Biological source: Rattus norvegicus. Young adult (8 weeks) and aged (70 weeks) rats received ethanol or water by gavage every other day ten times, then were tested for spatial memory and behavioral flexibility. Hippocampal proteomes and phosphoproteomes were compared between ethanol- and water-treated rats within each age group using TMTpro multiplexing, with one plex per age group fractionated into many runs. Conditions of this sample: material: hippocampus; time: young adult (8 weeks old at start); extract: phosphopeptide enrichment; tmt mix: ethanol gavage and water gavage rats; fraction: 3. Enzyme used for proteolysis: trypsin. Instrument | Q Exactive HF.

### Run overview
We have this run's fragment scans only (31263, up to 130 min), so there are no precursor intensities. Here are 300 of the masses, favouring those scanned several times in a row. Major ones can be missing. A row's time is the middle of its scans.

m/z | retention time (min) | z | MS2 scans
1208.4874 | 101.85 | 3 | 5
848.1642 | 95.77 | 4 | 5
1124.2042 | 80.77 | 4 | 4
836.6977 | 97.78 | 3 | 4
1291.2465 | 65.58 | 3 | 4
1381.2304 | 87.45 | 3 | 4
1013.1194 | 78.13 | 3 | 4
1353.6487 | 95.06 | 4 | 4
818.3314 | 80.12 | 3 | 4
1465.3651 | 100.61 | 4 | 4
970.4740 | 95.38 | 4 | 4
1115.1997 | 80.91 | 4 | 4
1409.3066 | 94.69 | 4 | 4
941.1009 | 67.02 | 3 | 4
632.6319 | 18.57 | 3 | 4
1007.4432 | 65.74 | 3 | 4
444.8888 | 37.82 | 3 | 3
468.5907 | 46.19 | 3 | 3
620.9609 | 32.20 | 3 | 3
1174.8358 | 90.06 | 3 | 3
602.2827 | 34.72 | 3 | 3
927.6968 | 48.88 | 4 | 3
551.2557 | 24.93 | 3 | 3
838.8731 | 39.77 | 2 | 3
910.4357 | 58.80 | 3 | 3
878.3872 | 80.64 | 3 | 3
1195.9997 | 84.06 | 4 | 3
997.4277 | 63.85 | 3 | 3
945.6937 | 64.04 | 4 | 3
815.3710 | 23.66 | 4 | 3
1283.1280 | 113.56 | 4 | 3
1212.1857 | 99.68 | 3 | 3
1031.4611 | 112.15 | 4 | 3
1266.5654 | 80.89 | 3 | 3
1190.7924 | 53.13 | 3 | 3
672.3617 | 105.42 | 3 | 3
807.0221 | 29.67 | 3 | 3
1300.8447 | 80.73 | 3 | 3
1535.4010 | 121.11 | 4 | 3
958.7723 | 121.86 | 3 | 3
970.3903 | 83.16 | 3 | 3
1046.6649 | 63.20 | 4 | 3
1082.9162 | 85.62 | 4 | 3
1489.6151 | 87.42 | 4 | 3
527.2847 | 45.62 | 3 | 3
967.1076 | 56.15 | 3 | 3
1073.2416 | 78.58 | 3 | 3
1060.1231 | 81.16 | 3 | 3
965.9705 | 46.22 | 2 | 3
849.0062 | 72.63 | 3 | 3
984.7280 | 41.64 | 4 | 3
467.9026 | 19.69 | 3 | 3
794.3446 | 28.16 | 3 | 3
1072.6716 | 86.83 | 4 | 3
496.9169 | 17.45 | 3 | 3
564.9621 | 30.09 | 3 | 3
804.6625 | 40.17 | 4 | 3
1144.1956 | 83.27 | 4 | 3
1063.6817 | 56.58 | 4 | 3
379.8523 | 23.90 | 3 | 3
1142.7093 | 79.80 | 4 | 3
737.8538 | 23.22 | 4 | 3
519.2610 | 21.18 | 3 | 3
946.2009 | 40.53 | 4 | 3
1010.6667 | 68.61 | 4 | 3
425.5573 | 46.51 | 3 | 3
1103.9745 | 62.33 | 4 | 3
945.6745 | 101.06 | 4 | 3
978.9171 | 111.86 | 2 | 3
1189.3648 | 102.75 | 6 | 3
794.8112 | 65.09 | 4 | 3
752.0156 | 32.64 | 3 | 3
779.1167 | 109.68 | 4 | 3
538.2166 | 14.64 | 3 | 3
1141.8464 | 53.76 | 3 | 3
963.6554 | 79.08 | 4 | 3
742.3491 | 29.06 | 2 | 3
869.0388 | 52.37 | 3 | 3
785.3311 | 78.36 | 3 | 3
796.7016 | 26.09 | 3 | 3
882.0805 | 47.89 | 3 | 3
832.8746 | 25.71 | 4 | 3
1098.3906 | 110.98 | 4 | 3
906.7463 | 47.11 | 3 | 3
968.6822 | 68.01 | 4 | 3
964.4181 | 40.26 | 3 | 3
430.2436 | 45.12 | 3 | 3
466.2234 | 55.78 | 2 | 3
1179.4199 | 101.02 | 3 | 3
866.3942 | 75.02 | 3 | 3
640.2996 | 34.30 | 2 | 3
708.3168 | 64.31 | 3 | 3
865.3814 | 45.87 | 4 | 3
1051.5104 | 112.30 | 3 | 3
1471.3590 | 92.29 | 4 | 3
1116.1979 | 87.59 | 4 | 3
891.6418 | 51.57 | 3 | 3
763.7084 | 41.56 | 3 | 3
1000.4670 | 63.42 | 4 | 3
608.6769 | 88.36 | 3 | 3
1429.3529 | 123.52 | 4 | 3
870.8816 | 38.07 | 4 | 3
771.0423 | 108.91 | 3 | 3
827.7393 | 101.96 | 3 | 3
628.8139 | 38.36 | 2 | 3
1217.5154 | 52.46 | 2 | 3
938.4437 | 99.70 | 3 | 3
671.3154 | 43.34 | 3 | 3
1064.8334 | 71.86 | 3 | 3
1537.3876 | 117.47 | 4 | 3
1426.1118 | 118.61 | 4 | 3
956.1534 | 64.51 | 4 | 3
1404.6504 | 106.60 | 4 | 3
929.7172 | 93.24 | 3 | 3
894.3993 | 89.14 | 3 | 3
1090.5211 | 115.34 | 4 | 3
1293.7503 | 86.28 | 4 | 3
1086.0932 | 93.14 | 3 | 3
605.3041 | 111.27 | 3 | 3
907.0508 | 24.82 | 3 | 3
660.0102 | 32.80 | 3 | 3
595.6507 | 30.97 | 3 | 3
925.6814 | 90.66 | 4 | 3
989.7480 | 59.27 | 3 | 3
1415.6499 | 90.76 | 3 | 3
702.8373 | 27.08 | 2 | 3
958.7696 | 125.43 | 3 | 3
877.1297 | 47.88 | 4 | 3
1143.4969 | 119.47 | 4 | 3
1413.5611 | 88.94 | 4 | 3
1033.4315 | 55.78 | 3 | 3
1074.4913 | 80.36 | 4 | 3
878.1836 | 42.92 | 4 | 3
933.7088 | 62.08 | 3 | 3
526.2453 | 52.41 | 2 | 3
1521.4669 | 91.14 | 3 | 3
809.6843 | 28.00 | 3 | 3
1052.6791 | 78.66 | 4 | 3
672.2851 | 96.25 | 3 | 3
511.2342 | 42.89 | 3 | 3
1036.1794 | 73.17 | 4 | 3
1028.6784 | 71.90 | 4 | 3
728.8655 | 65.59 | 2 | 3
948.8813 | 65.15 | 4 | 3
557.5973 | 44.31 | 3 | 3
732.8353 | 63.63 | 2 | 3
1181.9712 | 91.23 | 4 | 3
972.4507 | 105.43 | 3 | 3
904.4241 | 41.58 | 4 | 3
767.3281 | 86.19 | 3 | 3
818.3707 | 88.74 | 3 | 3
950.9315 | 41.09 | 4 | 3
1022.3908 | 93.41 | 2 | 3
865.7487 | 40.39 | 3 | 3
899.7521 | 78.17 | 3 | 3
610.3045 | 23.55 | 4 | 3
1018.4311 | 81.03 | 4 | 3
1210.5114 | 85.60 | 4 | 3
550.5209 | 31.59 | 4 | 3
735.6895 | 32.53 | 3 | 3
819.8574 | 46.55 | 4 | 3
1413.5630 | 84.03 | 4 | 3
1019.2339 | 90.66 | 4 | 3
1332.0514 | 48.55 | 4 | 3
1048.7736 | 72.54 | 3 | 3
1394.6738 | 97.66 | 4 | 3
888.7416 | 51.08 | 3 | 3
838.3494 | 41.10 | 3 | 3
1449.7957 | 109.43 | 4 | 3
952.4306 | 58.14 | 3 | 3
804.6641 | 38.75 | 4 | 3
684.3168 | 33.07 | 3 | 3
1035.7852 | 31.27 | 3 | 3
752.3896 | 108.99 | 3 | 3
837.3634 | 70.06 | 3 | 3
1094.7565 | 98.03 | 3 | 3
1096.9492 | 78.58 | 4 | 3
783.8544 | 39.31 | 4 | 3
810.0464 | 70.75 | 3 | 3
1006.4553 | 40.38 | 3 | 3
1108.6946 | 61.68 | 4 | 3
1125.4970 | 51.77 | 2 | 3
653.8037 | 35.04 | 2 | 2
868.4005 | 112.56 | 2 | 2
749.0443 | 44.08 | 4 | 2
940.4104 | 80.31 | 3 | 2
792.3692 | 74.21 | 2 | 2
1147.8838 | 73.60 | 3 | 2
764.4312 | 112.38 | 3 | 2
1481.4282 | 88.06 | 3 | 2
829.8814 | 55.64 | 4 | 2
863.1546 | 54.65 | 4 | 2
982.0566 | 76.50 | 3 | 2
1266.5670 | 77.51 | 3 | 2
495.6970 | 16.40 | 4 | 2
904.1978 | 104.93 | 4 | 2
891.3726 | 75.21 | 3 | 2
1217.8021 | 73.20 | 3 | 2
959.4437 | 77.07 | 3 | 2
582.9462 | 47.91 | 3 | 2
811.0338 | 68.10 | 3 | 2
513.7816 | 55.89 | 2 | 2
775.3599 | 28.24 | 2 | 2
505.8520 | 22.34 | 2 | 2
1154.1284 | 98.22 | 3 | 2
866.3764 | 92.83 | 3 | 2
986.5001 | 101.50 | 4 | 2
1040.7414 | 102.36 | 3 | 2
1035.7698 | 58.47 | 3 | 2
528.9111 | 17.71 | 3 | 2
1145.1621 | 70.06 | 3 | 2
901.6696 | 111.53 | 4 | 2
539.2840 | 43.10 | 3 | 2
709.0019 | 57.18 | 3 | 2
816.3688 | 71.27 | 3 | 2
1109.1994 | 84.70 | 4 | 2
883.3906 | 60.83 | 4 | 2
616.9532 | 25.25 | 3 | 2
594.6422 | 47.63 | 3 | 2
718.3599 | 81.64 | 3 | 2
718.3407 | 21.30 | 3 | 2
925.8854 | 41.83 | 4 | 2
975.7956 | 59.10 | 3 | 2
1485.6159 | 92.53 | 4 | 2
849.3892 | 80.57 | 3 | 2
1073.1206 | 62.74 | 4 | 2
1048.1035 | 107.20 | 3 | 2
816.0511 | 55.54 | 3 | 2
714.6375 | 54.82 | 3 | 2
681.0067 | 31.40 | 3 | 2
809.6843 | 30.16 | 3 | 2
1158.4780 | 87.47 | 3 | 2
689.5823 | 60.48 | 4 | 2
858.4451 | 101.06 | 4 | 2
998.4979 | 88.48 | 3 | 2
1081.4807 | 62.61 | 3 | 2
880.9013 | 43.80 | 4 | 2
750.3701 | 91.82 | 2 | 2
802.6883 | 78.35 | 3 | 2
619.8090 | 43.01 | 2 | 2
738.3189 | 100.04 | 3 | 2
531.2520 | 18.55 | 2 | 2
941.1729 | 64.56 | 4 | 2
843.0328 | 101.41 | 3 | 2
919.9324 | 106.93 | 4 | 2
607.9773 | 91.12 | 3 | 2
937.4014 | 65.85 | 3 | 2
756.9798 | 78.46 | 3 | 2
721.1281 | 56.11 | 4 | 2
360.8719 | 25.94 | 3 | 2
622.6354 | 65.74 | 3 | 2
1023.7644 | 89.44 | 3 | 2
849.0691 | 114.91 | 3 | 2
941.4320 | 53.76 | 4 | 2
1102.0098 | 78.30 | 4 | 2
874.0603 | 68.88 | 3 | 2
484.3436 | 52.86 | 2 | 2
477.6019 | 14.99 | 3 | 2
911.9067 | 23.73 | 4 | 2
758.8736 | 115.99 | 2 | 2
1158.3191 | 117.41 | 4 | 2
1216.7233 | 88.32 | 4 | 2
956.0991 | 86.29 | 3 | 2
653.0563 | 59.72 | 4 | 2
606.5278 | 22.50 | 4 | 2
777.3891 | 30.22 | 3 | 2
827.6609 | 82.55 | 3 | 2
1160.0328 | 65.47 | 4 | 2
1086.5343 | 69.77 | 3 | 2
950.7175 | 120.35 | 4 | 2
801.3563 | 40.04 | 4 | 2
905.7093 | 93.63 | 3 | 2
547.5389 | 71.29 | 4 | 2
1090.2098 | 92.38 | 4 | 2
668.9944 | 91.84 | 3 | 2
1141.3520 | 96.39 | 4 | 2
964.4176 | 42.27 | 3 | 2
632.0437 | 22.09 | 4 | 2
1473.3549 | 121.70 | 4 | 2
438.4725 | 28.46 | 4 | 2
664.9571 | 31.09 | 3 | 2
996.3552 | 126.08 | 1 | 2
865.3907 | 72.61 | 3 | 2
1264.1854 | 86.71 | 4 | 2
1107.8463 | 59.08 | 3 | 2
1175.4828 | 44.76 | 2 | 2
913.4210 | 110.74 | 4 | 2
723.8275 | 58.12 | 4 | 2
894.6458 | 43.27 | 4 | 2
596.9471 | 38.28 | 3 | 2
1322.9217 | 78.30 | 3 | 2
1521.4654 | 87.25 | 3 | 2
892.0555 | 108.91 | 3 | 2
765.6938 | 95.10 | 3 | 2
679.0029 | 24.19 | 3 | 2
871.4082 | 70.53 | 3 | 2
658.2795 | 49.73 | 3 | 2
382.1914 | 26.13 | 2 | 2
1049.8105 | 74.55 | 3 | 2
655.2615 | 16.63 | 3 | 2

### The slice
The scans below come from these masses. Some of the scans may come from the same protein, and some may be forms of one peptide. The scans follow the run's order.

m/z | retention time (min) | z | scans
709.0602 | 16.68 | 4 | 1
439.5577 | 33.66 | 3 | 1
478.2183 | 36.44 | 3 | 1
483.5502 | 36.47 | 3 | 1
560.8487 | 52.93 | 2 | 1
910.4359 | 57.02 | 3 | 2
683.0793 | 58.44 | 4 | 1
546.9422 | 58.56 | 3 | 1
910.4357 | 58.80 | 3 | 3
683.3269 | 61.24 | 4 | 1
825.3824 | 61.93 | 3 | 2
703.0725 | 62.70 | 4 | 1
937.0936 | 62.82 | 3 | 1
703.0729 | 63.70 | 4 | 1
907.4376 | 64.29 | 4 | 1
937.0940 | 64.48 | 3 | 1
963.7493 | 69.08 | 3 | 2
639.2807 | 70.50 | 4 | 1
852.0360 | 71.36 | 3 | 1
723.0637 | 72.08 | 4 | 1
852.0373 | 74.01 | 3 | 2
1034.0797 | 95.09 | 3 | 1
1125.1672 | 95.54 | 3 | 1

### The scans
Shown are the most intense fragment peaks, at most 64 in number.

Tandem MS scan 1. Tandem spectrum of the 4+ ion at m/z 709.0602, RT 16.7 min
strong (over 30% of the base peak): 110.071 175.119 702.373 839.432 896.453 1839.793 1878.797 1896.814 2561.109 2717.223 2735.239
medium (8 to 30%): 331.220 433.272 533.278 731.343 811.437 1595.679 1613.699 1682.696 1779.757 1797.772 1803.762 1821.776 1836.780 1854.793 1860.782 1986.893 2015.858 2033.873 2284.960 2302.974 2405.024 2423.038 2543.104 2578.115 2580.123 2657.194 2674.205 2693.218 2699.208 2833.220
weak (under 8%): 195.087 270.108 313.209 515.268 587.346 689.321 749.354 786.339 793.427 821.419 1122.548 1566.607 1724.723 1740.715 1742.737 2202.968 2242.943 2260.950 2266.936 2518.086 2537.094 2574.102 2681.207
Proposed peptide: (tmtpro)-GAPGDHGPEGS(ph)GGERHSDTDSDRR
Chance of being right: 50%
Other contenders: (tmtpro)-GAPGDHGPEGSGGERHS(ph)DTDSDRR - 30%; (tmtpro)-GAPGDHGPEGSGGERHSDT(ph)DSDRR - 5%
Same sequence; the site is what is uncertain.
Peak annotations under the best match:
| m/z | ion |
|---|---|
| 110.071 | H immonium |
| 175.119 | y1 |
| 195.087 | int HG |
| 270.108 | int PGD |
| 313.209 | y2-H2O |
| 331.220 | y2 |
| 433.272 | b2 |
| 515.268 | y4-H2O |
| 533.278 | y4 |
| 587.346 | b4 |
| 702.373 | b5 |
| 731.343 | y6-H2O |
| 749.354 | y6 |
| 811.437 | a6 |
| 821.419 | b6-H2O |
| 839.432 | b6 |
| 896.453 | b7 |
| 1122.548 | b9 |
| 1613.699 | y15-H3PO4 |
| 1742.737 | y16-H3PO4 |
| 1839.793 | y17-H3PO4 |
| 1896.814 | y18-H3PO4 |
| 1986.893 | b18-H3PO4 |
| 2033.873 | y19-H3PO4 |
| 2202.968 | b20-H3PO4 |
| 2302.974 | y22-H3PO4 |
| 2405.024 | b22-H3PO4 |
| 2561.109 | b23-H3PO4 |
| 2833.220 | parent |

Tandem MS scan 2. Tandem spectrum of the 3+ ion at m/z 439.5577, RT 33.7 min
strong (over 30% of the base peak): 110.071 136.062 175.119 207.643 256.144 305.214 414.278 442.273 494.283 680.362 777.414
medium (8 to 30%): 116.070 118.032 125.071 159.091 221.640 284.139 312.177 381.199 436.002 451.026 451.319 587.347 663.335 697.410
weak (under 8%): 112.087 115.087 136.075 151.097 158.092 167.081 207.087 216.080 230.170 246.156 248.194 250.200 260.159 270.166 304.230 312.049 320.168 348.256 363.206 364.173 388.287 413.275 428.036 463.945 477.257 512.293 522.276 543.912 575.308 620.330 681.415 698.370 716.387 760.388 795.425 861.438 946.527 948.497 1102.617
Proposed peptide: (tmtpro)-HPWIS(ph)HR
Chance of being right: 99%
Peak annotations:
| m/z | ion |
|---|---|
| 110.071 | H immonium |
| 112.087 | R-NH3 immonium |
| 158.092 | y1-NH3 |
| 159.091 | W immonium |
| 175.119 | y1 |
| 221.640 | b1++ |
| 256.144 | int PW-CO |
| 270.166 | b2++ |
| 284.139 | int PW |
| 305.214 | tag ion |
| 312.177 | y2 |
| 363.206 | b3++ |
| 381.199 | y3-H3PO4 |
| 414.278 | a1 |
| 442.273 | b1 |
| 494.283 | y4-H3PO4 |
| 680.362 | y5-H3PO4 |
| 697.410 | a3 |
| 777.414 | y6-H3PO4 |

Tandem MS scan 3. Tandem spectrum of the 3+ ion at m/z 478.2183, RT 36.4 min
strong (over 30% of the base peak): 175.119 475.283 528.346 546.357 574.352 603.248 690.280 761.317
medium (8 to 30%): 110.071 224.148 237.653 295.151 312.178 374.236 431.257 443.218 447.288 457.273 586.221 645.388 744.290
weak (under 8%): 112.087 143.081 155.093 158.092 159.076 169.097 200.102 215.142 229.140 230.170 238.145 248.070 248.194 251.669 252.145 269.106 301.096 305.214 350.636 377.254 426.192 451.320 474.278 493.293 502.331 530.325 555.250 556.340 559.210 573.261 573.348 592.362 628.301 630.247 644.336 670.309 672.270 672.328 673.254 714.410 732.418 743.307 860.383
Proposed peptide: (tmtpro)-S(ph)TVASC(cam)MHR
Chance of being right: 95%
Other contenders: (tmtpro)-ST(ph)VASC(cam)MHR - 5%
Same sequence; the site is what is uncertain.
Peak annotations under the best match:
| m/z | ion |
|---|---|
| 110.071 | H immonium |
| 112.087 | R-NH3 immonium |
| 158.092 | y1-NH3 |
| 159.076 | int AS |
| 175.119 | y1 |
| 248.070 | int SC(cam) |
| 269.106 | int MH |
| 295.151 | y2-NH3 |
| 305.214 | tag ion |
| 312.178 | y2 |
| 426.192 | y3-NH3 |
| 443.218 | y3 |
| 475.283 | b2-H3PO4 |
| 555.250 | b2-H2O |
| 573.261 | b2 |
| 574.352 | b3-H3PO4 |
| 586.221 | y4-NH3 |
| 603.248 | y4 |
| 644.336 | a3 |
| 645.388 | b4-H3PO4 |
| 672.270 | y5-H2O |
| 672.328 | b3 |
| 673.254 | y5-NH3 |
| 690.280 | y5 |
| 732.418 | b5-H3PO4 |
| 743.307 | y6-H2O |
| 744.290 | y6-NH3 |
| 761.317 | y6 |
| 860.383 | y7 |

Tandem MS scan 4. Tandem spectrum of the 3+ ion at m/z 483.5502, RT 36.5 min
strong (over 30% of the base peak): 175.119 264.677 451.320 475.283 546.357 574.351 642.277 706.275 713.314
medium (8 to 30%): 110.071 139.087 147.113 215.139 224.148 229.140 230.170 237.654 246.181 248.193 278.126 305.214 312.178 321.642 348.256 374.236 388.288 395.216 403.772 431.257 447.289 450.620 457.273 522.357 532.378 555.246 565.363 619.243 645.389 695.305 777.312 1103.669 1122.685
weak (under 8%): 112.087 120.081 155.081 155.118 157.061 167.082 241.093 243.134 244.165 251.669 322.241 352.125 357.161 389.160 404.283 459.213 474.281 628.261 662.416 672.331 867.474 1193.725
Compared with scan 3, the neutral mass is about 16.00 Da heavier. Recurring here: that scan's b3, y1 and y2. Shifted by that mass: scan 3's y3 to 459.213, y4 to 619.243, y5 to 706.275, y6 to 777.312.
Proposed peptide: (tmtpro)-S(ph)TVASC(cam)M(ox)HR
Chance of being right: 90%
Other contenders: (tmtpro)-ST(ph)VASC(cam)M(ox)HR - 10%
Same sequence; the site is what is uncertain.
Peak annotations under the best match:
| m/z | ion |
|---|---|
| 110.071 | H immonium |
| 112.087 | R-NH3 immonium |
| 175.119 | y1 |
| 305.214 | tag ion |
| 312.178 | y2 |
| 357.161 | y6-CH4SO++ |
| 389.160 | y6++ |
| 395.216 | y3-CH4SO |
| 459.213 | y3 |
| 475.283 | b2-H3PO4 |
| 555.246 | b2-H2O |
| 574.351 | b3-H3PO4 |
| 619.243 | y4 |
| 642.277 | y5-CH4SO |
| 645.389 | b4-H3PO4 |
| 672.331 | b3 |
| 706.275 | y5 |
| 713.314 | y6-CH4SO |
| 777.312 | y6 |

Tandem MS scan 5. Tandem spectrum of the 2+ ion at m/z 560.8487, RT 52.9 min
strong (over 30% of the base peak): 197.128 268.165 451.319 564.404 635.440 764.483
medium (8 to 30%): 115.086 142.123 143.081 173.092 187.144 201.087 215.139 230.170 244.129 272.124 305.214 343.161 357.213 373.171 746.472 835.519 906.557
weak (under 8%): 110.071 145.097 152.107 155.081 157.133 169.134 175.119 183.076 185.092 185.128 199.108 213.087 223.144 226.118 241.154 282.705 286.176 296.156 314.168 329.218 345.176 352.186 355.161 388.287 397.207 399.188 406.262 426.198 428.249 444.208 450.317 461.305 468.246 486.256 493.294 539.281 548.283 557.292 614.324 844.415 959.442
Proposed peptide: ITAAEALK(tmtpro)
Chance of being right: 98%
Peak annotations:
| m/z | ion |
|---|---|
| 115.086 | int AA-CO |
| 143.081 | int AA |
| 145.097 | int TA-CO |
| 155.081 | int TA-H2O |
| 157.133 | int AL-CO |
| 173.092 | int TA |
| 183.076 | int AE-H2O |
| 185.128 | int AL |
| 187.144 | a2 |
| 197.128 | b2-H2O |
| 201.087 | int AE |
| 215.139 | b2 |
| 226.118 | int TAA-H2O |
| 244.129 | int TAA |
| 268.165 | b3-H2O |
| 272.124 | int AAE |
| 286.176 | b3 |
| 305.214 | tag ion |
| 314.168 | int EAL |
| 329.218 | a4 |
| 343.161 | int AAEA |
| 357.213 | b4 |
| 373.171 | int TAAE |
| 451.319 | y1 |
| 468.246 | b5-H2O |
| 486.256 | b5 |
| 539.281 | b6-H2O |
| 557.292 | b6 |
| 564.404 | y2 |
| 635.440 | y3 |
| 746.472 | y4-H2O |
| 764.483 | y4 |
| 835.519 | y5 |
| 906.557 | y6 |

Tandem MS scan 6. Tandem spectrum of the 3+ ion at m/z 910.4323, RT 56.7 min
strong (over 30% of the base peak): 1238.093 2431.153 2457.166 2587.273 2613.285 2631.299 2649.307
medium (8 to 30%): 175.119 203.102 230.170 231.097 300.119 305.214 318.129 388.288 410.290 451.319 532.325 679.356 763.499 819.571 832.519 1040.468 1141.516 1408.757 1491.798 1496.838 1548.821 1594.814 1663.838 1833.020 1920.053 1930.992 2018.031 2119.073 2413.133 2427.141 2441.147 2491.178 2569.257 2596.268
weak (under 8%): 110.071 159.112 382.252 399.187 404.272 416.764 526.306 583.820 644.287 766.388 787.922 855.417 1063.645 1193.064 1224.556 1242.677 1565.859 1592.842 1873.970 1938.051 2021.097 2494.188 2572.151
Proposed peptide: (tmtpro)-ES(ph)SESTNTTIEDEDTK(tmtpro)VR
Chance of being right: 15%
Other contenders: (tmtpro)-ESS(ph)ESTNTTIEDEDTK(tmtpro)VR - 10%; (tmtpro)-ESSES(ph)TNTTIEDEDTK(tmtpro)VR - 5%
Same sequence; the site is what is uncertain.
Peak annotations under the best match:
| m/z | ion |
|---|---|
| 175.119 | y1 |
| 305.214 | tag ion |
| 404.272 | y4++ |
| 526.306 | y6++ |
| 583.820 | y7++ |
| 1408.757 | y9 |
| 1491.798 | y10-H2O |
| 1592.842 | y11-H2O |

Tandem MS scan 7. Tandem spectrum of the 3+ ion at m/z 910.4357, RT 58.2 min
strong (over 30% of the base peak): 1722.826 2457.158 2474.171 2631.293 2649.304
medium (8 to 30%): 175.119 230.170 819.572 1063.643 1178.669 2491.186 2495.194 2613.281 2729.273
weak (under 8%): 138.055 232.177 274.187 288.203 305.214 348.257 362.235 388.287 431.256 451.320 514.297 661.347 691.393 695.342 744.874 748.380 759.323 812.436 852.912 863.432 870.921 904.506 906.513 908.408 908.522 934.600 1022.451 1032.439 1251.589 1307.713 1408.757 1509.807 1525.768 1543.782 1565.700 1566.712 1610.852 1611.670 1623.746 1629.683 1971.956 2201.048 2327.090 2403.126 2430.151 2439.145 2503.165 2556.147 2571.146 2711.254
Proposed peptide: (tmtpro)-ESSES(ph)TNTTIEDEDTK(tmtpro)VR
Chance of being right: 35%
Other contenders: (tmtpro)-ES(ph)SESTNTTIEDEDTK(tmtpro)VR - 20%; (tmtpro)-ESS(ph)ESTNTTIEDEDTK(tmtpro)VR - 20%; (tmtpro)-ESSEST(ph)NTTIEDEDTK(tmtpro)VR - 10%
Same sequence; the site is what is uncertain.
Peak annotations under the best match:
| m/z | ion |
|---|---|
| 175.119 | y1 |
| 274.187 | y2 |
| 305.214 | tag ion |
| 1408.757 | y9 |
| 1509.807 | y10 |
| 1610.852 | y11 |

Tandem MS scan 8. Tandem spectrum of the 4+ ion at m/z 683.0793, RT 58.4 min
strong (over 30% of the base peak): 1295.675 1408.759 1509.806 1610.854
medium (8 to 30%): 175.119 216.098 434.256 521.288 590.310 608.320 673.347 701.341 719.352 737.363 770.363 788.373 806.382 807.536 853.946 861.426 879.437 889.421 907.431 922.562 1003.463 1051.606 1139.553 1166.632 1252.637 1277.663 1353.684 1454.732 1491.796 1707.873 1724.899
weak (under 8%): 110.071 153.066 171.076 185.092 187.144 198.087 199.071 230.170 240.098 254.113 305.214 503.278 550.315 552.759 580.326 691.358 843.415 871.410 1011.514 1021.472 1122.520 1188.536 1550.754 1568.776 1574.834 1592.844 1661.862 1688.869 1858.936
Proposed peptide: (tmtpro)-ESSES(ph)TNTTIEDEDTK(tmtpro)VR
Chance of being right: 45%
Other contenders: (tmtpro)-ESSESTNTT(ph)IEDEDTK(tmtpro)VR - 25%; (tmtpro)-ESSESTNT(ph)TIEDEDTK(tmtpro)VR - 20%; (tmtpro)-ESSEST(ph)NTTIEDEDTK(tmtpro)VR - 10%
Same sequence; the site is what is uncertain.
Peak annotations under the best match:
| m/z | ion |
|---|---|
| 175.119 | y1 |
| 198.087 | int TN-H2O |
| 216.098 | int TN |
| 305.214 | tag ion |
| 434.256 | b1 |
| 503.278 | b2-H2O |
| 521.288 | b2 |
| 580.326 | a3 |
| 590.310 | b3-H2O |
| 608.320 | b3 |
| 719.352 | b4-H2O |
| 737.363 | b4 |
| 806.382 | b5-H3PO4 |
| 807.536 | y4 |
| 853.946 | y12-H2O++ |
| 907.431 | b6-H3PO4 |
| 922.562 | y5 |
| 1021.472 | b7-H3PO4 |
| 1051.606 | y6 |
| 1122.520 | b8-H3PO4 |
| 1166.632 | y7 |
| 1277.663 | y8-H2O |
| 1295.675 | y8 |
| 1408.759 | y9 |
| 1491.796 | y10-H2O |
| 1509.806 | y10 |
| 1592.844 | y11-H2O |
| 1610.854 | y11 |
| 1707.873 | y12-NH3 |
| 1724.899 | y12 |

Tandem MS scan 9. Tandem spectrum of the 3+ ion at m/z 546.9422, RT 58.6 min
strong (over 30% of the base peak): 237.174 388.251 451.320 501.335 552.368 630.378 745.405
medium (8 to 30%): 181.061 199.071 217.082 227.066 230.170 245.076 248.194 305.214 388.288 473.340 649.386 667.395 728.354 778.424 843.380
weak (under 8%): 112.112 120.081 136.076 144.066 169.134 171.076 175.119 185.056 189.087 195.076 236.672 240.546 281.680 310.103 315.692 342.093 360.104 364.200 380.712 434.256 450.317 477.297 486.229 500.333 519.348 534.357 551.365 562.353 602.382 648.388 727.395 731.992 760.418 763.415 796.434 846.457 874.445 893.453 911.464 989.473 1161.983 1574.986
Proposed peptide: (tmtpro)-T(ph)IEDEDTK(tmtpro)
Chance of being right: 99%
Peak annotations:
| m/z | ion |
|---|---|
| 189.087 | int DT-CO |
| 199.071 | int DT-H2O |
| 217.082 | int DT |
| 227.066 | int ED-H2O |
| 245.076 | int ED |
| 305.214 | tag ion |
| 342.093 | int DED-H2O |
| 360.104 | int DED |
| 451.320 | y1 |
| 486.229 | b1 |
| 501.335 | b2-H3PO4 |
| 534.357 | y2-H2O |
| 552.368 | y2 |
| 630.378 | b3-H3PO4 |
| 649.386 | y3-H2O |
| 667.395 | y3 |
| 728.354 | b3 |
| 745.405 | b4-H3PO4 |
| 778.424 | y4-H2O |
| 796.434 | y4 |
| 843.380 | b4 |
| 874.445 | b5-H3PO4 |
| 893.453 | y5-H2O |
| 911.464 | y5 |
| 989.473 | b6-H3PO4 |

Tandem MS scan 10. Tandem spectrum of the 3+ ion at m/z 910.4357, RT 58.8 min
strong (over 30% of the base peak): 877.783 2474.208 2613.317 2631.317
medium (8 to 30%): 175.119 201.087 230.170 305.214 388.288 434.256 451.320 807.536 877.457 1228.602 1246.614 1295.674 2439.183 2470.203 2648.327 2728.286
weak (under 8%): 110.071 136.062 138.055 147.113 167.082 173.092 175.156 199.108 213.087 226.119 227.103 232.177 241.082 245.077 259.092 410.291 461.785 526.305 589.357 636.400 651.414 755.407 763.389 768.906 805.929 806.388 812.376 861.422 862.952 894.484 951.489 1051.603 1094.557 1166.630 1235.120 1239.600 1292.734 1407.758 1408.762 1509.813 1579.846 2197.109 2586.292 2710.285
Proposed peptide: (tmtpro)-ESSES(ph)TNTTIEDEDTK(tmtpro)VR
Chance of being right: 35%
Other contenders: (tmtpro)-ESS(ph)ESTNTTIEDEDTK(tmtpro)VR - 30%; (tmtpro)-ES(ph)SESTNTTIEDEDTK(tmtpro)VR - 25%; (tmtpro)-ESSEST(ph)NTTIEDEDTK(tmtpro)VR - 5%
Same sequence; the site is what is uncertain.
Peak annotations under the best match:
| m/z | ion |
|---|---|
| 175.119 | y1 |
| 305.214 | tag ion |
| 434.256 | b1 |
| 461.785 | y5++ |
| 526.305 | y6++ |
| 755.407 | y10++ |
| 805.929 | y11++ |
| 806.388 | b5-H3PO4 |
| 807.536 | y4 |
| 862.952 | y12++ |
| 877.783 | parent-H3PO4+++ |
| 1051.603 | y6 |
| 1166.630 | y7 |
| 1295.674 | y8 |
| 1408.762 | y9 |
| 1509.813 | y10 |

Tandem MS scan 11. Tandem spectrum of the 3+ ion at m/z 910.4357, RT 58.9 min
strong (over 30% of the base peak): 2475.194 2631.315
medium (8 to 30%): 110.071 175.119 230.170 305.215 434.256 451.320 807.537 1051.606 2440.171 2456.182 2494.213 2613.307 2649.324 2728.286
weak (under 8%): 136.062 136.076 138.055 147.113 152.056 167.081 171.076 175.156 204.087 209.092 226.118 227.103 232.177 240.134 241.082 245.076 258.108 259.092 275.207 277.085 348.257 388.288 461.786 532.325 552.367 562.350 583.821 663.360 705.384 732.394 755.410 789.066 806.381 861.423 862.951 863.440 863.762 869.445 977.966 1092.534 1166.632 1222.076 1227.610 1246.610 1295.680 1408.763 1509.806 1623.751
Proposed peptide: (tmtpro)-ESSES(ph)TNTTIEDEDTK(tmtpro)VR
Chance of being right: 30%
Other contenders: (tmtpro)-ESS(ph)ESTNTTIEDEDTK(tmtpro)VR - 25%; (tmtpro)-ES(ph)SESTNTTIEDEDTK(tmtpro)VR - 25%; (tmtpro)-ESSEST(ph)NTTIEDEDTK(tmtpro)VR - 10%
Same sequence; the site is what is uncertain.
Peak annotations under the best match:
| m/z | ion |
|---|---|
| 175.119 | y1 |
| 305.215 | tag ion |
| 434.256 | b1 |
| 461.786 | y5++ |
| 583.821 | y7++ |
| 755.410 | y10++ |
| 806.381 | b5-H3PO4 |
| 807.537 | y4 |
| 862.951 | y12++ |
| 1051.606 | y6 |
| 1166.632 | y7 |
| 1295.680 | y8 |
| 1408.763 | y9 |
| 1509.806 | y10 |

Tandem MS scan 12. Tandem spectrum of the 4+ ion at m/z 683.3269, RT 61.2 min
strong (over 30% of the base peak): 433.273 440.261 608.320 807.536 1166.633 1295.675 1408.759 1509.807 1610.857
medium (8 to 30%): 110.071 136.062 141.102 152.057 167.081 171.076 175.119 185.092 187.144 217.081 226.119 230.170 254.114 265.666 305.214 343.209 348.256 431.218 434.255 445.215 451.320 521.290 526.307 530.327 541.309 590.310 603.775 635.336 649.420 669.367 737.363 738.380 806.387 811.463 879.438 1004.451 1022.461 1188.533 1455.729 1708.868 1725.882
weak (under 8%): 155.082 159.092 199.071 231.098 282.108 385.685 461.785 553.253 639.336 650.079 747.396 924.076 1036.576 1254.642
Proposed peptide: (tmtpro)-ESSES(ph)TN(deam)TTIEDEDTK(tmtpro)VR
Chance of being right: 90%
Peak annotations:
| m/z | ion |
|---|---|
| 175.119 | y1 |
| 199.071 | int SE-H2O |
| 217.081 | int SE |
| 305.214 | tag ion |
| 434.255 | b1 |
| 461.785 | y5++ |
| 521.290 | b2 |
| 526.307 | y6++ |
| 553.253 | y16++++ |
| 590.310 | b3-H2O |
| 608.320 | b3 |
| 639.336 | y8-H2O++ |
| 737.363 | b4 |
| 806.387 | b5-H3PO4 |
| 807.536 | y4 |
| 1022.461 | b7-H3PO4 |
| 1166.633 | y7 |
| 1295.675 | y8 |
| 1408.759 | y9 |
| 1509.807 | y10 |
| 1610.857 | y11 |
| 1708.868 | y12-NH3 |
| 1725.882 | y12 |

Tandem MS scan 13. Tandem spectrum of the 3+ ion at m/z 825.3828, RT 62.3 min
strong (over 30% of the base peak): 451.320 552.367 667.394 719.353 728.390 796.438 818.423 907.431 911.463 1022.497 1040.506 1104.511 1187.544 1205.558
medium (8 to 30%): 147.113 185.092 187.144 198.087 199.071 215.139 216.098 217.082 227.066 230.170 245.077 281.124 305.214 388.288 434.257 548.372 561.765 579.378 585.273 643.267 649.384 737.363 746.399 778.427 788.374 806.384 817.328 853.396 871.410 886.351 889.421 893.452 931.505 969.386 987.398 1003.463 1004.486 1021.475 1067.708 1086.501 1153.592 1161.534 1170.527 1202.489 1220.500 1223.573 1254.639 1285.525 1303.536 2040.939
Against scan 9, this peptide measures about 835.32 Da heavier. Recurring here: scan 9's y1, y2, y3, y4 and y5.
Proposed peptide: (tmtpro)-ES(ph)SESTNTTIEDEDTK(tmtpro)
Chance of being right: 50%
Other contenders: (tmtpro)-ESS(ph)ESTNTTIEDEDTK(tmtpro) - 45%
Same sequence; the site is what is uncertain.
Peak annotations under the best match:
| m/z | ion |
|---|---|
| 187.144 | int TI-CO |
| 198.087 | int TN-H2O |
| 199.071 | int SE-H2O |
| 215.139 | int TI |
| 216.098 | int TN |
| 217.082 | int SE |
| 227.066 | int ED-H2O |
| 245.077 | int ED |
| 305.214 | tag ion |
| 434.257 | b1 |
| 451.320 | y1 |
| 552.367 | y2 |
| 649.384 | y3-H2O |
| 667.394 | y3 |
| 719.353 | b4-H3PO4 |
| 778.427 | y4-H2O |
| 796.438 | y4 |
| 806.384 | b5-H3PO4 |
| 817.328 | b4 |
| 886.351 | b5-H2O |
| 893.452 | y5-H2O |
| 907.431 | b6-H3PO4 |
| 911.463 | y5 |
| 987.398 | b6-H2O |
| 1021.475 | b7-H3PO4 |
| 1022.497 | y6-H2O |
| 1040.506 | y6 |
| 1153.592 | y7 |
| 1202.489 | b8-H2O |
| 1220.500 | b8 |
| 1223.573 | b9-H3PO4 |
| 1254.639 | y8 |
| 1303.536 | b9-H2O |

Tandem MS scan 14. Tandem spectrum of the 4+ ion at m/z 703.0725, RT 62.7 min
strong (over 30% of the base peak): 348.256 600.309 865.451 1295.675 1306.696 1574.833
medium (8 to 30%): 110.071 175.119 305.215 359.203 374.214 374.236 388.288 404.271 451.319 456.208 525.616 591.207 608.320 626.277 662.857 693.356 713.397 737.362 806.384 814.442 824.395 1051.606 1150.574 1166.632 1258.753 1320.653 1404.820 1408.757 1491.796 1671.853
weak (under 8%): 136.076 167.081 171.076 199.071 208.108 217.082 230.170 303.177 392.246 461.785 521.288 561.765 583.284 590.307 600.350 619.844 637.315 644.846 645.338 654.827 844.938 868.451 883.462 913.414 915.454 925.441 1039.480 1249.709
Relative to scan 12, this peptide measures about 78.98 Da heavier. Recurring here: scan 12's b2, b3, b4, y1, y5++, y7, y8 and y9.
Proposed peptide: (tmtpro)-ESSESTNT(ph)T(ph)IEDEDTK(tmtpro)VR
Chance of being right: 85%
Other contenders: (tmtpro)-ESSEST(ph)NTT(ph)IEDEDTK(tmtpro)VR - 5%
Same sequence; the site is what is uncertain.
Peak annotations under the best match:
| m/z | ion |
|---|---|
| 175.119 | y1 |
| 305.215 | tag ion |
| 404.271 | y4++ |
| 461.785 | y5++ |
| 521.288 | b2 |
| 590.307 | b3-H2O |
| 608.320 | b3 |
| 737.362 | b4 |
| 806.384 | b5-H2O |
| 824.395 | b5 |
| 925.441 | b6 |
| 1039.480 | b7 |
| 1051.606 | y6 |
| 1166.632 | y7 |
| 1295.675 | y8 |
| 1408.757 | y9 |
| 1491.796 | y10-H3PO4 |

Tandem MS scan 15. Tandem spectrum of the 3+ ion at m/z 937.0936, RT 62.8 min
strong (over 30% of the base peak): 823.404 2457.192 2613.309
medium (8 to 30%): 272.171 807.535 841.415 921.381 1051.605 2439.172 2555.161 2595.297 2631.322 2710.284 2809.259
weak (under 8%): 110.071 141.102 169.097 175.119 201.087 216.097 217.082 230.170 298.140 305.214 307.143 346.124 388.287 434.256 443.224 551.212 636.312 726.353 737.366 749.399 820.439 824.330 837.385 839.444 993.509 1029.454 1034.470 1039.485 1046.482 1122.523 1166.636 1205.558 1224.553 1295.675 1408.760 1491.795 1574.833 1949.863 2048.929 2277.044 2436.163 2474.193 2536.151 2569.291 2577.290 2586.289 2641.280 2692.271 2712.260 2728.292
The same neutral mass as scan 14, at another charge and at about the same time. The peaks in common include that scan's b4, b7, y1, y6, y7, y8 and y9.
Proposed peptide: (tmtpro)-ESSESTNT(ph)T(ph)IEDEDTK(tmtpro)VR
Chance of being right: 60%
Other contenders: (tmtpro)-ESSES(ph)TNTT(ph)IEDEDTK(tmtpro)VR - 20%; (tmtpro)-ESSEST(ph)NTT(ph)IEDEDTK(tmtpro)VR - 5%
Same sequence; the site is what is uncertain.
Peak annotations under the best match:
| m/z | ion |
|---|---|
| 175.119 | y1 |
| 305.214 | tag ion |
| 434.256 | b1 |
| 737.366 | b4 |
| 807.535 | y4 |
| 1039.485 | b7 |
| 1051.605 | y6 |
| 1122.523 | b8-H3PO4 |
| 1166.636 | y7 |
| 1295.675 | y8 |
| 1408.760 | y9 |
| 1491.795 | y10-H3PO4 |
| 2809.259 | parent |

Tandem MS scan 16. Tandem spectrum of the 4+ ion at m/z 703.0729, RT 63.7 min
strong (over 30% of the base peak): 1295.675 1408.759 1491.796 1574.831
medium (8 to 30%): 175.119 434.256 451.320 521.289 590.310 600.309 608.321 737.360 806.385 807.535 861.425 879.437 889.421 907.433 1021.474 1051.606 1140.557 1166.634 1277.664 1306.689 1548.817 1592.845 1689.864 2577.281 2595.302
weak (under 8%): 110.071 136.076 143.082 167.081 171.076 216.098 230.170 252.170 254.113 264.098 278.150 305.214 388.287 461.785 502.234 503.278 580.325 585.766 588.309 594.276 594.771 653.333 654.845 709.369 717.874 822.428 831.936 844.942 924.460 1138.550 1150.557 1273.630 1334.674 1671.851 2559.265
Proposed peptide: (tmtpro)-ESSES(ph)TNTT(ph)IEDEDTK(tmtpro)VR
Chance of being right: 50%
Other contenders: (tmtpro)-ESSES(ph)TNT(ph)TIEDEDTK(tmtpro)VR - 30%; (tmtpro)-ESSEST(ph)NTT(ph)IEDEDTK(tmtpro)VR - 10%; (tmtpro)-ESSEST(ph)NT(ph)TIEDEDTK(tmtpro)VR - 5%
Same sequence; the site is what is uncertain.
Peak annotations under the best match:
| m/z | ion |
|---|---|
| 175.119 | y1 |
| 216.098 | int TN |
| 305.214 | tag ion |
| 434.256 | b1 |
| 461.785 | y5++ |
| 503.278 | b2-H2O |
| 521.289 | b2 |
| 580.325 | a3 |
| 590.310 | b3-H2O |
| 608.321 | b3 |
| 709.369 | a4 |
| 737.360 | b4 |
| 806.385 | b5-H3PO4 |
| 807.535 | y4 |
| 907.433 | b6-H3PO4 |
| 1021.474 | b7-H3PO4 |
| 1051.606 | y6 |
| 1166.634 | y7 |
| 1277.664 | y8-H2O |
| 1295.675 | y8 |
| 1408.759 | y9 |
| 1491.796 | y10-H3PO4 |
| 1592.845 | y11-H3PO4 |

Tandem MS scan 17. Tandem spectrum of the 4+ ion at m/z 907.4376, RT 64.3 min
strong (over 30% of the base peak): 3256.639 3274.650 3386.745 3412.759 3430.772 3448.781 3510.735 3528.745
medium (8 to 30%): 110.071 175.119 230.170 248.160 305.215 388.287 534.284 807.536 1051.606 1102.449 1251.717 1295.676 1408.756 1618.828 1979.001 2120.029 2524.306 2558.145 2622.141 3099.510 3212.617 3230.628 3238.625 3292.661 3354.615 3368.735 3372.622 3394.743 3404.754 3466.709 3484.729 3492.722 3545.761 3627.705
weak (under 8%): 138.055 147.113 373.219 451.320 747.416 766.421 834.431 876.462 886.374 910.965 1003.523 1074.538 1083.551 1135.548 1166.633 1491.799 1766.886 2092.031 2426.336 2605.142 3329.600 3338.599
Proposed peptide: (tmtpro)-NDGVK(tmtpro)ES(ph)SESTNTT(ph)IEDEDTK(tmtpro)VR
Chance of being right: 15%
Other contenders: (tmtpro)-NDGVK(tmtpro)ESS(ph)ESTNTT(ph)IEDEDTK(tmtpro)VR - 15%; (tmtpro)-NDGVK(tmtpro)ESSES(ph)TNTT(ph)IEDEDTK(tmtpro)VR - 15%; (tmtpro)-NDGVK(tmtpro)ESSEST(ph)NTT(ph)IEDEDTK(tmtpro)VR - 5%
Same sequence; the site is what is uncertain.
Peak annotations under the best match:
| m/z | ion |
|---|---|
| 175.119 | y1 |
| 305.215 | tag ion |
| 534.284 | b2 |
| 807.536 | y4 |
| 1051.606 | y6 |
| 1166.633 | y7 |
| 1251.717 | b6 |
| 1295.676 | y8 |
| 1408.756 | y9 |
| 1491.799 | y10-H3PO4 |
| 3354.615 | b22-H3PO4 |

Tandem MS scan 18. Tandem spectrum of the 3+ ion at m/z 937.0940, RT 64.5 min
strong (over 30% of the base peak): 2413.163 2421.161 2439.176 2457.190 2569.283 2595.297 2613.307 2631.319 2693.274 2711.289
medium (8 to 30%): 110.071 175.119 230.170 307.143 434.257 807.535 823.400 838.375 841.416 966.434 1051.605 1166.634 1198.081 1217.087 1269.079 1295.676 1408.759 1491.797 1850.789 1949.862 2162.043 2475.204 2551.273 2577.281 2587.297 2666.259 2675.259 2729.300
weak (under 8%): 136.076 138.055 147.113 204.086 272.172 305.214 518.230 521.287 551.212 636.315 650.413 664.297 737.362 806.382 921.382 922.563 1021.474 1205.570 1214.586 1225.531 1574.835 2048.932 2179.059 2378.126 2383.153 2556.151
Same neutral mass as scan 14, in a different charge state, but 2 min later. A modification may sit on another residue here, which would move the fragments between the two sites. Recurring here: scan 14's b2, b4, y1, y6, y7, y8 and y9.
Proposed peptide: (tmtpro)-ESSES(ph)TNTT(ph)IEDEDTK(tmtpro)VR
Chance of being right: 75%
Other contenders: (tmtpro)-ESSEST(ph)NTT(ph)IEDEDTK(tmtpro)VR - 10%; (tmtpro)-ESSES(ph)TNT(ph)TIEDEDTK(tmtpro)VR - 5%
Same sequence; the site is what is uncertain.
Peak annotations under the best match:
| m/z | ion |
|---|---|
| 175.119 | y1 |
| 305.214 | tag ion |
| 434.257 | b1 |
| 521.287 | b2 |
| 737.362 | b4 |
| 806.382 | b5-H3PO4 |
| 807.535 | y4 |
| 922.563 | y5 |
| 1021.474 | b7-H3PO4 |
| 1051.605 | y6 |
| 1166.634 | y7 |
| 1295.676 | y8 |
| 1408.759 | y9 |
| 1491.797 | y10-H3PO4 |

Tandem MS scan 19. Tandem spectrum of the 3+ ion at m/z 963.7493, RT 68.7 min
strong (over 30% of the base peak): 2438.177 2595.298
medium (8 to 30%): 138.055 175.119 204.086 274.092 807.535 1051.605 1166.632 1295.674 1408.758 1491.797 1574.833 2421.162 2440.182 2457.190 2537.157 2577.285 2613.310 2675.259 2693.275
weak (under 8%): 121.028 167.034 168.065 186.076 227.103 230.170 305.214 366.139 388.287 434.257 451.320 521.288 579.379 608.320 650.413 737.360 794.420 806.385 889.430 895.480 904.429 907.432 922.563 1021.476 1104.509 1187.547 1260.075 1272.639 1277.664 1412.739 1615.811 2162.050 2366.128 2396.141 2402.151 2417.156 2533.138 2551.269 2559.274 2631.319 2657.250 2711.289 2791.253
Relative to scan 14, this peptide measures about 79.97 Da heavier. Shared peaks include scan 14's b2, b3, b4, y1, y6, y7, y8 and y9.
Proposed peptide: (tmtpro)-ESSES(ph)TNT(ph)T(ph)IEDEDTK(tmtpro)VR
Chance of being right: 75%
Other contenders: (tmtpro)-ESSEST(ph)NT(ph)T(ph)IEDEDTK(tmtpro)VR - 25%
Same sequence; the site is what is uncertain.
Peak annotations under the best match:
| m/z | ion |
|---|---|
| 175.119 | y1 |
| 305.214 | tag ion |
| 434.257 | b1 |
| 521.288 | b2 |
| 608.320 | b3 |
| 737.360 | b4 |
| 806.385 | b5-H3PO4 |
| 807.535 | y4 |
| 907.432 | b6-H3PO4 |
| 922.563 | y5 |
| 1021.476 | b7-H3PO4 |
| 1051.605 | y6 |
| 1166.632 | y7 |
| 1277.664 | y8-H2O |
| 1295.674 | y8 |
| 1408.758 | y9 |
| 1491.797 | y10-H3PO4 |

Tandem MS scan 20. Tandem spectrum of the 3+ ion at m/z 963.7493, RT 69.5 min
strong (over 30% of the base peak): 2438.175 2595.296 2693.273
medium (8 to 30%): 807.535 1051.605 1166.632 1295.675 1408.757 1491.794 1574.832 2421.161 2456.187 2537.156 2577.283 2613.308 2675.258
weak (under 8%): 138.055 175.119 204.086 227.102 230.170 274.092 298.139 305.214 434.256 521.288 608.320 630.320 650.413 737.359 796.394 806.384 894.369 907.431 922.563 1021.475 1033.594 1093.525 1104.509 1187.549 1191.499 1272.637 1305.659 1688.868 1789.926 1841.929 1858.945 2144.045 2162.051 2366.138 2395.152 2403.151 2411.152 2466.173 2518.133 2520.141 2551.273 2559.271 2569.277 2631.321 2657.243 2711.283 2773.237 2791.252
Against scan 14, the neutral mass is about 79.97 Da heavier. The peaks in common include that scan's b2, b3, b4, y1, y6, y7, y8 and y9.
Proposed peptide: (tmtpro)-ESSES(ph)TNT(ph)T(ph)IEDEDTK(tmtpro)VR
Chance of being right: 80%
Other contenders: (tmtpro)-ESSEST(ph)NT(ph)T(ph)IEDEDTK(tmtpro)VR - 15%
Same sequence; the site is what is uncertain.
Peak annotations under the best match:
| m/z | ion |
|---|---|
| 175.119 | y1 |
| 305.214 | tag ion |
| 434.256 | b1 |
| 521.288 | b2 |
| 608.320 | b3 |
| 737.359 | b4 |
| 806.384 | b5-H3PO4 |
| 807.535 | y4 |
| 907.431 | b6-H3PO4 |
| 922.563 | y5 |
| 1021.475 | b7-H3PO4 |
| 1033.594 | y6-H2O |
| 1051.605 | y6 |
| 1166.632 | y7 |
| 1295.675 | y8 |
| 1408.757 | y9 |
| 1491.794 | y10-H3PO4 |

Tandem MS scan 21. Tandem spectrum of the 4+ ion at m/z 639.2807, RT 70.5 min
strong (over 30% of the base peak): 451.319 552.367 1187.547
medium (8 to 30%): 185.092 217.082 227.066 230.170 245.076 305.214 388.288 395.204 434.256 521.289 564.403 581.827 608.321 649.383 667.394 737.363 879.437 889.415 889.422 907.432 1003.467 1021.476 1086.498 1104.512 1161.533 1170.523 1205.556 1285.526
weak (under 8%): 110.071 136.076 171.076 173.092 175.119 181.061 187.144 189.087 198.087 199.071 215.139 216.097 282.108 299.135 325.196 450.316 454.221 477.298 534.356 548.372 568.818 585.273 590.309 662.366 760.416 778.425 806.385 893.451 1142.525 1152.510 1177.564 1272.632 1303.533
Relative to scan 14, the neutral mass is about 255.17 Da lighter. Shared peaks include that scan's b2, b3 and b4.
Proposed peptide: (tmtpro)-ESSES(ph)TNTT(ph)IEDEDTK(tmtpro)
Chance of being right: 50%
Other contenders: (tmtpro)-ESSES(ph)TNT(ph)TIEDEDTK(tmtpro) - 30%; (tmtpro)-ESSEST(ph)NTT(ph)IEDEDTK(tmtpro) - 10%
Same sequence; the site is what is uncertain.
Peak annotations under the best match:
| m/z | ion |
|---|---|
| 189.087 | int SE-CO |
| 198.087 | int TN-H2O |
| 199.071 | int SE-H2O |
| 216.097 | int TN |
| 217.082 | int SE |
| 227.066 | int ED-H2O |
| 245.076 | int ED |
| 305.214 | tag ion |
| 325.196 | y3-H2O++ |
| 434.256 | b1 |
| 451.319 | y1 |
| 521.289 | b2 |
| 534.356 | y2-H2O |
| 552.367 | y2 |
| 590.309 | b3-H2O |
| 608.321 | b3 |
| 649.383 | y3-H2O |
| 667.394 | y3 |
| 737.363 | b4 |
| 778.425 | y4-H2O |
| 806.385 | b5-H3PO4 |
| 893.451 | y5-H2O |
| 907.432 | b6-H3PO4 |
| 1021.476 | b7-H3PO4 |
| 1303.533 | b9-H3PO4 |

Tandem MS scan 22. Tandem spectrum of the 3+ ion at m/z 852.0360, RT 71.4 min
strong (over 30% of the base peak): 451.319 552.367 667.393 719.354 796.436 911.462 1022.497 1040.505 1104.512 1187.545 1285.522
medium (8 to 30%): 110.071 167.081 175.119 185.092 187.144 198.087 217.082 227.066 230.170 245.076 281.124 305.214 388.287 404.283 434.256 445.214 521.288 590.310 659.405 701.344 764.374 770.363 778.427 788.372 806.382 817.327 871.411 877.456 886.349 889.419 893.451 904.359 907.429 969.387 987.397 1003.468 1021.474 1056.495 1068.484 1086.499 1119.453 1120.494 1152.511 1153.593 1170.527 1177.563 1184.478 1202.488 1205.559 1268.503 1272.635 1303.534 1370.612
Relative to scan 14, this peptide measures about 255.17 Da lighter. The peaks in common include that scan's b2. Moved by the same mass: scan 14's y6 to 796.436 (y4 here), y7 to 911.462 (y5 here), y8 to 1040.505 (y6 here), y9 to 1153.593 (y7 here).
Proposed peptide: (tmtpro)-ESS(ph)ESTNT(ph)TIEDEDTK(tmtpro)
Chance of being right: 75%
Other contenders: (tmtpro)-ESS(ph)ESTNTT(ph)IEDEDTK(tmtpro) - 20%
Same sequence; the site is what is uncertain.
Peak annotations under the best match:
| m/z | ion |
|---|---|
| 217.082 | int ES |
| 227.066 | int ED-H2O |
| 245.076 | int ED |
| 305.214 | tag ion |
| 434.256 | b1 |
| 451.319 | y1 |
| 521.288 | b2 |
| 552.367 | y2 |
| 590.310 | b3-H3PO4 |
| 667.393 | y3 |
| 719.354 | b4-H3PO4 |
| 778.427 | y4-H2O |
| 796.436 | y4 |
| 806.382 | b5-H3PO4 |
| 817.327 | b4 |
| 886.349 | b5-H2O |
| 893.451 | y5-H2O |
| 904.359 | b5 |
| 907.429 | b6-H3PO4 |
| 911.462 | y5 |
| 987.397 | b6-H2O |
| 1021.474 | b7-H3PO4 |
| 1022.497 | y6-H2O |
| 1040.505 | y6 |
| 1119.453 | b7 |
| 1153.593 | y7 |
| 1202.488 | b8-H3PO4 |
| 1303.534 | b9-H3PO4 |

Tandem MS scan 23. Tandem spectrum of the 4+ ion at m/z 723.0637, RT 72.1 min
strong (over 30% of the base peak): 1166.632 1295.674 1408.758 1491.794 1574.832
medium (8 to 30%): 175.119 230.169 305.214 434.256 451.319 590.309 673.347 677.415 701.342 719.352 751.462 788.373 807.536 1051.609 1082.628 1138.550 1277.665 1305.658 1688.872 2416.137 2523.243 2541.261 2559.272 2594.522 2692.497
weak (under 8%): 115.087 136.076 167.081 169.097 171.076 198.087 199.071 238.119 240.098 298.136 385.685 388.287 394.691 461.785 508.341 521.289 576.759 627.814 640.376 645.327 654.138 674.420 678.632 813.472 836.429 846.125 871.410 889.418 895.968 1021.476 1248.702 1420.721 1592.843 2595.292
Proposed peptide: (tmtpro)-ESS(ph)ES(ph)TNTT(ph)IEDEDTK(tmtpro)VR
Chance of being right: 30%
Other contenders: (tmtpro)-ESS(ph)EST(ph)NTT(ph)IEDEDTK(tmtpro)VR - 15%; (tmtpro)-ESS(ph)ES(ph)TNT(ph)TIEDEDTK(tmtpro)VR - 15%; (tmtpro)-ESS(ph)EST(ph)NT(ph)TIEDEDTK(tmtpro)VR - 10%
Same sequence; the site is what is uncertain.
Peak annotations under the best match:
| m/z | ion |
|---|---|
| 175.119 | y1 |
| 305.214 | tag ion |
| 434.256 | b1 |
| 461.785 | y5++ |
| 521.289 | b2 |
| 590.309 | b3-H3PO4 |
| 719.352 | b4-H3PO4 |
| 807.536 | y4 |
| 1051.609 | y6 |
| 1166.632 | y7 |
| 1277.665 | y8-H2O |
| 1295.674 | y8 |
| 1408.758 | y9 |
| 1491.794 | y10-H3PO4 |
| 1592.843 | y11-H3PO4 |

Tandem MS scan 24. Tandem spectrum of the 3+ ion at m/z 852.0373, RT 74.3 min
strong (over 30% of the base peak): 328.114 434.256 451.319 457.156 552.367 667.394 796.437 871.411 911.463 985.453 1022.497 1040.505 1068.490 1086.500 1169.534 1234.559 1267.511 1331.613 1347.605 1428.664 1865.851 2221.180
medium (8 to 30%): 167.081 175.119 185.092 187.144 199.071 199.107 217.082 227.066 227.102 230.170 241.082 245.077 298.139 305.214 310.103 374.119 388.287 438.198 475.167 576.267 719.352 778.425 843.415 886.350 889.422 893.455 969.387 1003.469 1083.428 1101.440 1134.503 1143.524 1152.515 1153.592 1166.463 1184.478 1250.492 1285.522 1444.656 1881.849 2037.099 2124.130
Compared with scan 14, this peptide measures about 255.17 Da lighter. Shifted by that mass: that scan's y6 to 796.437 (y4 here), y7 to 911.463 (y5 here), y8 to 1040.505 (y6 here), y9 to 1153.592 (y7 here).
Proposed peptide: (tmtpro)-ESS(ph)ES(ph)TNTTIEDEDTK(tmtpro)
Chance of being right: 55%
Other contenders: (tmtpro)-ES(ph)SES(ph)TNTTIEDEDTK(tmtpro) - 25%; (tmtpro)-ESS(ph)EST(ph)NTTIEDEDTK(tmtpro) - 10%
Same sequence; the site is what is uncertain.
Peak annotations under the best match:
| m/z | ion |
|---|---|
| 305.214 | tag ion |
| 374.119 | int EDE |
| 434.256 | b1 |
| 451.319 | y1 |
| 552.367 | y2 |
| 667.394 | y3 |
| 719.352 | b4-H3PO4 |
| 778.425 | y4-H2O |
| 796.437 | y4 |
| 886.350 | b5-H3PO4 |
| 893.455 | y5-H2O |
| 911.463 | y5 |
| 1022.497 | y6-H2O |
| 1040.505 | y6 |
| 1101.440 | b7-H3PO4 |
| 1153.592 | y7 |

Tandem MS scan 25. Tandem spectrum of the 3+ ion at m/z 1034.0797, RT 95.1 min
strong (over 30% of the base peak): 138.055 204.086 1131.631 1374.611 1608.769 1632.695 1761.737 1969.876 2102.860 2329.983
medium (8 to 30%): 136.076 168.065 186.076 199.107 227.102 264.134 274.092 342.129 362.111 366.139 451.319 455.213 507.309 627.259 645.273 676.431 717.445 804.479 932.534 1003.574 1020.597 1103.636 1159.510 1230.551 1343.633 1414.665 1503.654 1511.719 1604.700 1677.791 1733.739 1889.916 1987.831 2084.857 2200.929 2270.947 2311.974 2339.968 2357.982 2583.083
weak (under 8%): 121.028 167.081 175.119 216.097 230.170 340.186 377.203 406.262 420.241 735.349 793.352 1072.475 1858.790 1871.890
Proposed peptide: (tmtpro)-DEEDRYFDEEEPEDVSS(ph)PELDGD
Chance of being right: 55%
Other contenders: (tmtpro)-DEEDRYFDEEEPEDVS(ph)SPELDGD - 35%
Same sequence; the site is what is uncertain.
Peak annotations under the best match:
| m/z | ion |
|---|---|
| 136.076 | Y immonium |
| 340.186 | int PEL |
| 342.129 | int PED |
| 420.241 | b1 |
| 455.213 | int PELD |
| 627.259 | y6-H2O |
| 645.273 | y6 |
| 793.352 | b4 |
| 1374.611 | b8 |
| 1503.654 | b9 |
| 1604.700 | a10 |
| 1632.695 | b10 |
| 1733.739 | a11 |
| 1761.737 | b11 |
| 1858.790 | b12 |
| 1987.831 | b13 |
| 2084.857 | b14-H2O |
| 2102.860 | b14 |
| 2270.947 | b16-H2O |
| 2357.982 | b17-H3PO4 |

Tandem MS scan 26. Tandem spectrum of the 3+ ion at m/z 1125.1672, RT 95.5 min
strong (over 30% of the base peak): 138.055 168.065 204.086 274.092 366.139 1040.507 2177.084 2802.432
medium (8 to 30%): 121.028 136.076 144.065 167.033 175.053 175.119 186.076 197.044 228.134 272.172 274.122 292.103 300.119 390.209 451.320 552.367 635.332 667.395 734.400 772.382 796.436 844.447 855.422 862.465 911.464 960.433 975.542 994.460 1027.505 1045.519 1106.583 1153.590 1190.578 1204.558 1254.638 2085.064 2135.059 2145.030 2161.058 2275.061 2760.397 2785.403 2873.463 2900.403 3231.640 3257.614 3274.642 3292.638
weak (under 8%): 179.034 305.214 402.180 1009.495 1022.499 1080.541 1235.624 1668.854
Proposed peptide: (tmtpro)-SSSS(ph)VQLMESS(ph)ESTNTTIEDEDTK(tmtpro)
Chance of being right: 10%
Other contenders: (tmtpro)-SSSS(ph)VQLMESSES(ph)TNTTIEDEDTK(tmtpro) - 10%; (tmtpro)-SSSS(ph)VQLMES(ph)SESTNTTIEDEDTK(tmtpro) - 10%; (tmtpro)-SSS(ph)SVQLMESS(ph)ESTNTTIEDEDTK(tmtpro) - 5%
Same sequence; the site is what is uncertain.
Peak annotations under the best match:
| m/z | ion |
|---|---|
| 305.214 | tag ion |
| 390.209 | y4-NH3++ |
| 451.320 | y1 |
| 552.367 | y2 |
| 635.332 | b4-H3PO4 |
| 667.395 | y3 |
| 734.400 | b5-H3PO4 |
| 796.436 | y4 |
| 862.465 | b6-H3PO4 |
| 911.464 | y5 |
| 960.433 | b6 |
| 975.542 | b7-H3PO4 |
| 1022.499 | y6-H2O |
| 1040.507 | y6 |
| 1106.583 | b8-H3PO4 |
| 1153.590 | y7 |
| 1204.558 | b8 |
| 1235.624 | b9-H3PO4 |
| 1254.638 | y8 |

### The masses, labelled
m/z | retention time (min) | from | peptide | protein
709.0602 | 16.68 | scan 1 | (tmtpro)-GAPGDHGPEGS(ph)GGERHSDTDSDRR (site uncertain) | Sec62
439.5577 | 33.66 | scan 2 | (tmtpro)-HPWIS(ph)HR | Camk2a
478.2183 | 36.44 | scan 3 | (tmtpro)-S(ph)TVASC(cam)MHR (site uncertain) | Camk2a
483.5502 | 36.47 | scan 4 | (tmtpro)-S(ph)TVASC(cam)M(ox)HR (site uncertain) | Camk2a
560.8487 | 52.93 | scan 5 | ITAAEALK(tmtpro) | Camk2a
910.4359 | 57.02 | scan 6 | (tmtpro)-ES(ph)SESTNTTIEDEDTK(tmtpro)VR (only a guess) | Camk2a, if the peptide is right
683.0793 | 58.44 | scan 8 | (tmtpro)-ESSES(ph)TNTTIEDEDTK(tmtpro)VR (site uncertain) | Camk2a
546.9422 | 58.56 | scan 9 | (tmtpro)-T(ph)IEDEDTK(tmtpro) | Camk2a
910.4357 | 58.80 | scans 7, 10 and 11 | (tmtpro)-ESSES(ph)TNTTIEDEDTK(tmtpro)VR (site uncertain) | Camk2a
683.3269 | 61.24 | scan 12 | (tmtpro)-ESSES(ph)TN(deam)TTIEDEDTK(tmtpro)VR | Camk2a
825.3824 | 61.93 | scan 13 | (tmtpro)-ES(ph)SESTNTTIEDEDTK(tmtpro) (site uncertain) | Camk2a
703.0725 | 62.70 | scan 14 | (tmtpro)-ESSESTNT(ph)T(ph)IEDEDTK(tmtpro)VR (site uncertain) | Camk2a
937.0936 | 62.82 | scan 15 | (tmtpro)-ESSESTNT(ph)T(ph)IEDEDTK(tmtpro)VR (site uncertain) | Camk2a
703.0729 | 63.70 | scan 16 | (tmtpro)-ESSES(ph)TNTT(ph)IEDEDTK(tmtpro)VR (site uncertain) | Camk2a
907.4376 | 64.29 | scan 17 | (tmtpro)-NDGVK(tmtpro)ES(ph)SESTNTT(ph)IEDEDTK(tmtpro)VR (only a guess) | Camk2a, if the peptide is right
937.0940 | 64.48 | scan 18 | (tmtpro)-ESSES(ph)TNTT(ph)IEDEDTK(tmtpro)VR (site uncertain) | Camk2a
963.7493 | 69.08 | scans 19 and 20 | (tmtpro)-ESSES(ph)TNT(ph)T(ph)IEDEDTK(tmtpro)VR (site uncertain) | Camk2a
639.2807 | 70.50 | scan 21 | (tmtpro)-ESSES(ph)TNTT(ph)IEDEDTK(tmtpro) (site uncertain) | Camk2a
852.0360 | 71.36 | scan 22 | (tmtpro)-ESS(ph)ESTNT(ph)TIEDEDTK(tmtpro) (site uncertain) | Camk2a
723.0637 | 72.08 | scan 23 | (tmtpro)-ESS(ph)ES(ph)TNTT(ph)IEDEDTK(tmtpro)VR (only a guess) | Camk2a, if the peptide is right
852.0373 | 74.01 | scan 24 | (tmtpro)-ESS(ph)ES(ph)TNTTIEDEDTK(tmtpro) (site uncertain) | Camk2a
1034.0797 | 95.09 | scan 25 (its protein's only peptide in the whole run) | (tmtpro)-DEEDRYFDEEEPEDVSS(ph)PELDGD (site uncertain) | Ccdc97 (rests on one peptide)
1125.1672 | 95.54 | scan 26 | (tmtpro)-SSSS(ph)VQLMESS(ph)ESTNTTIEDEDTK(tmtpro) (only a guess) | a variant or close relative of Camk2a, if the peptide is right

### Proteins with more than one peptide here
- Scans 2, 3, 4, 5, 7, 8, 9, 10, 11, 12, 13, 14, 15, 16, 18, 19, 20, 21, 22 and 24: 6 peptides of Calcium/calmodulin-dependent protein kinase type II subunit alpha (Camk2a, P11275). These scans cover residues 260-283 and 329-346 of its 478 residues. Scans 6, 17, 23 and 26 may belong here too.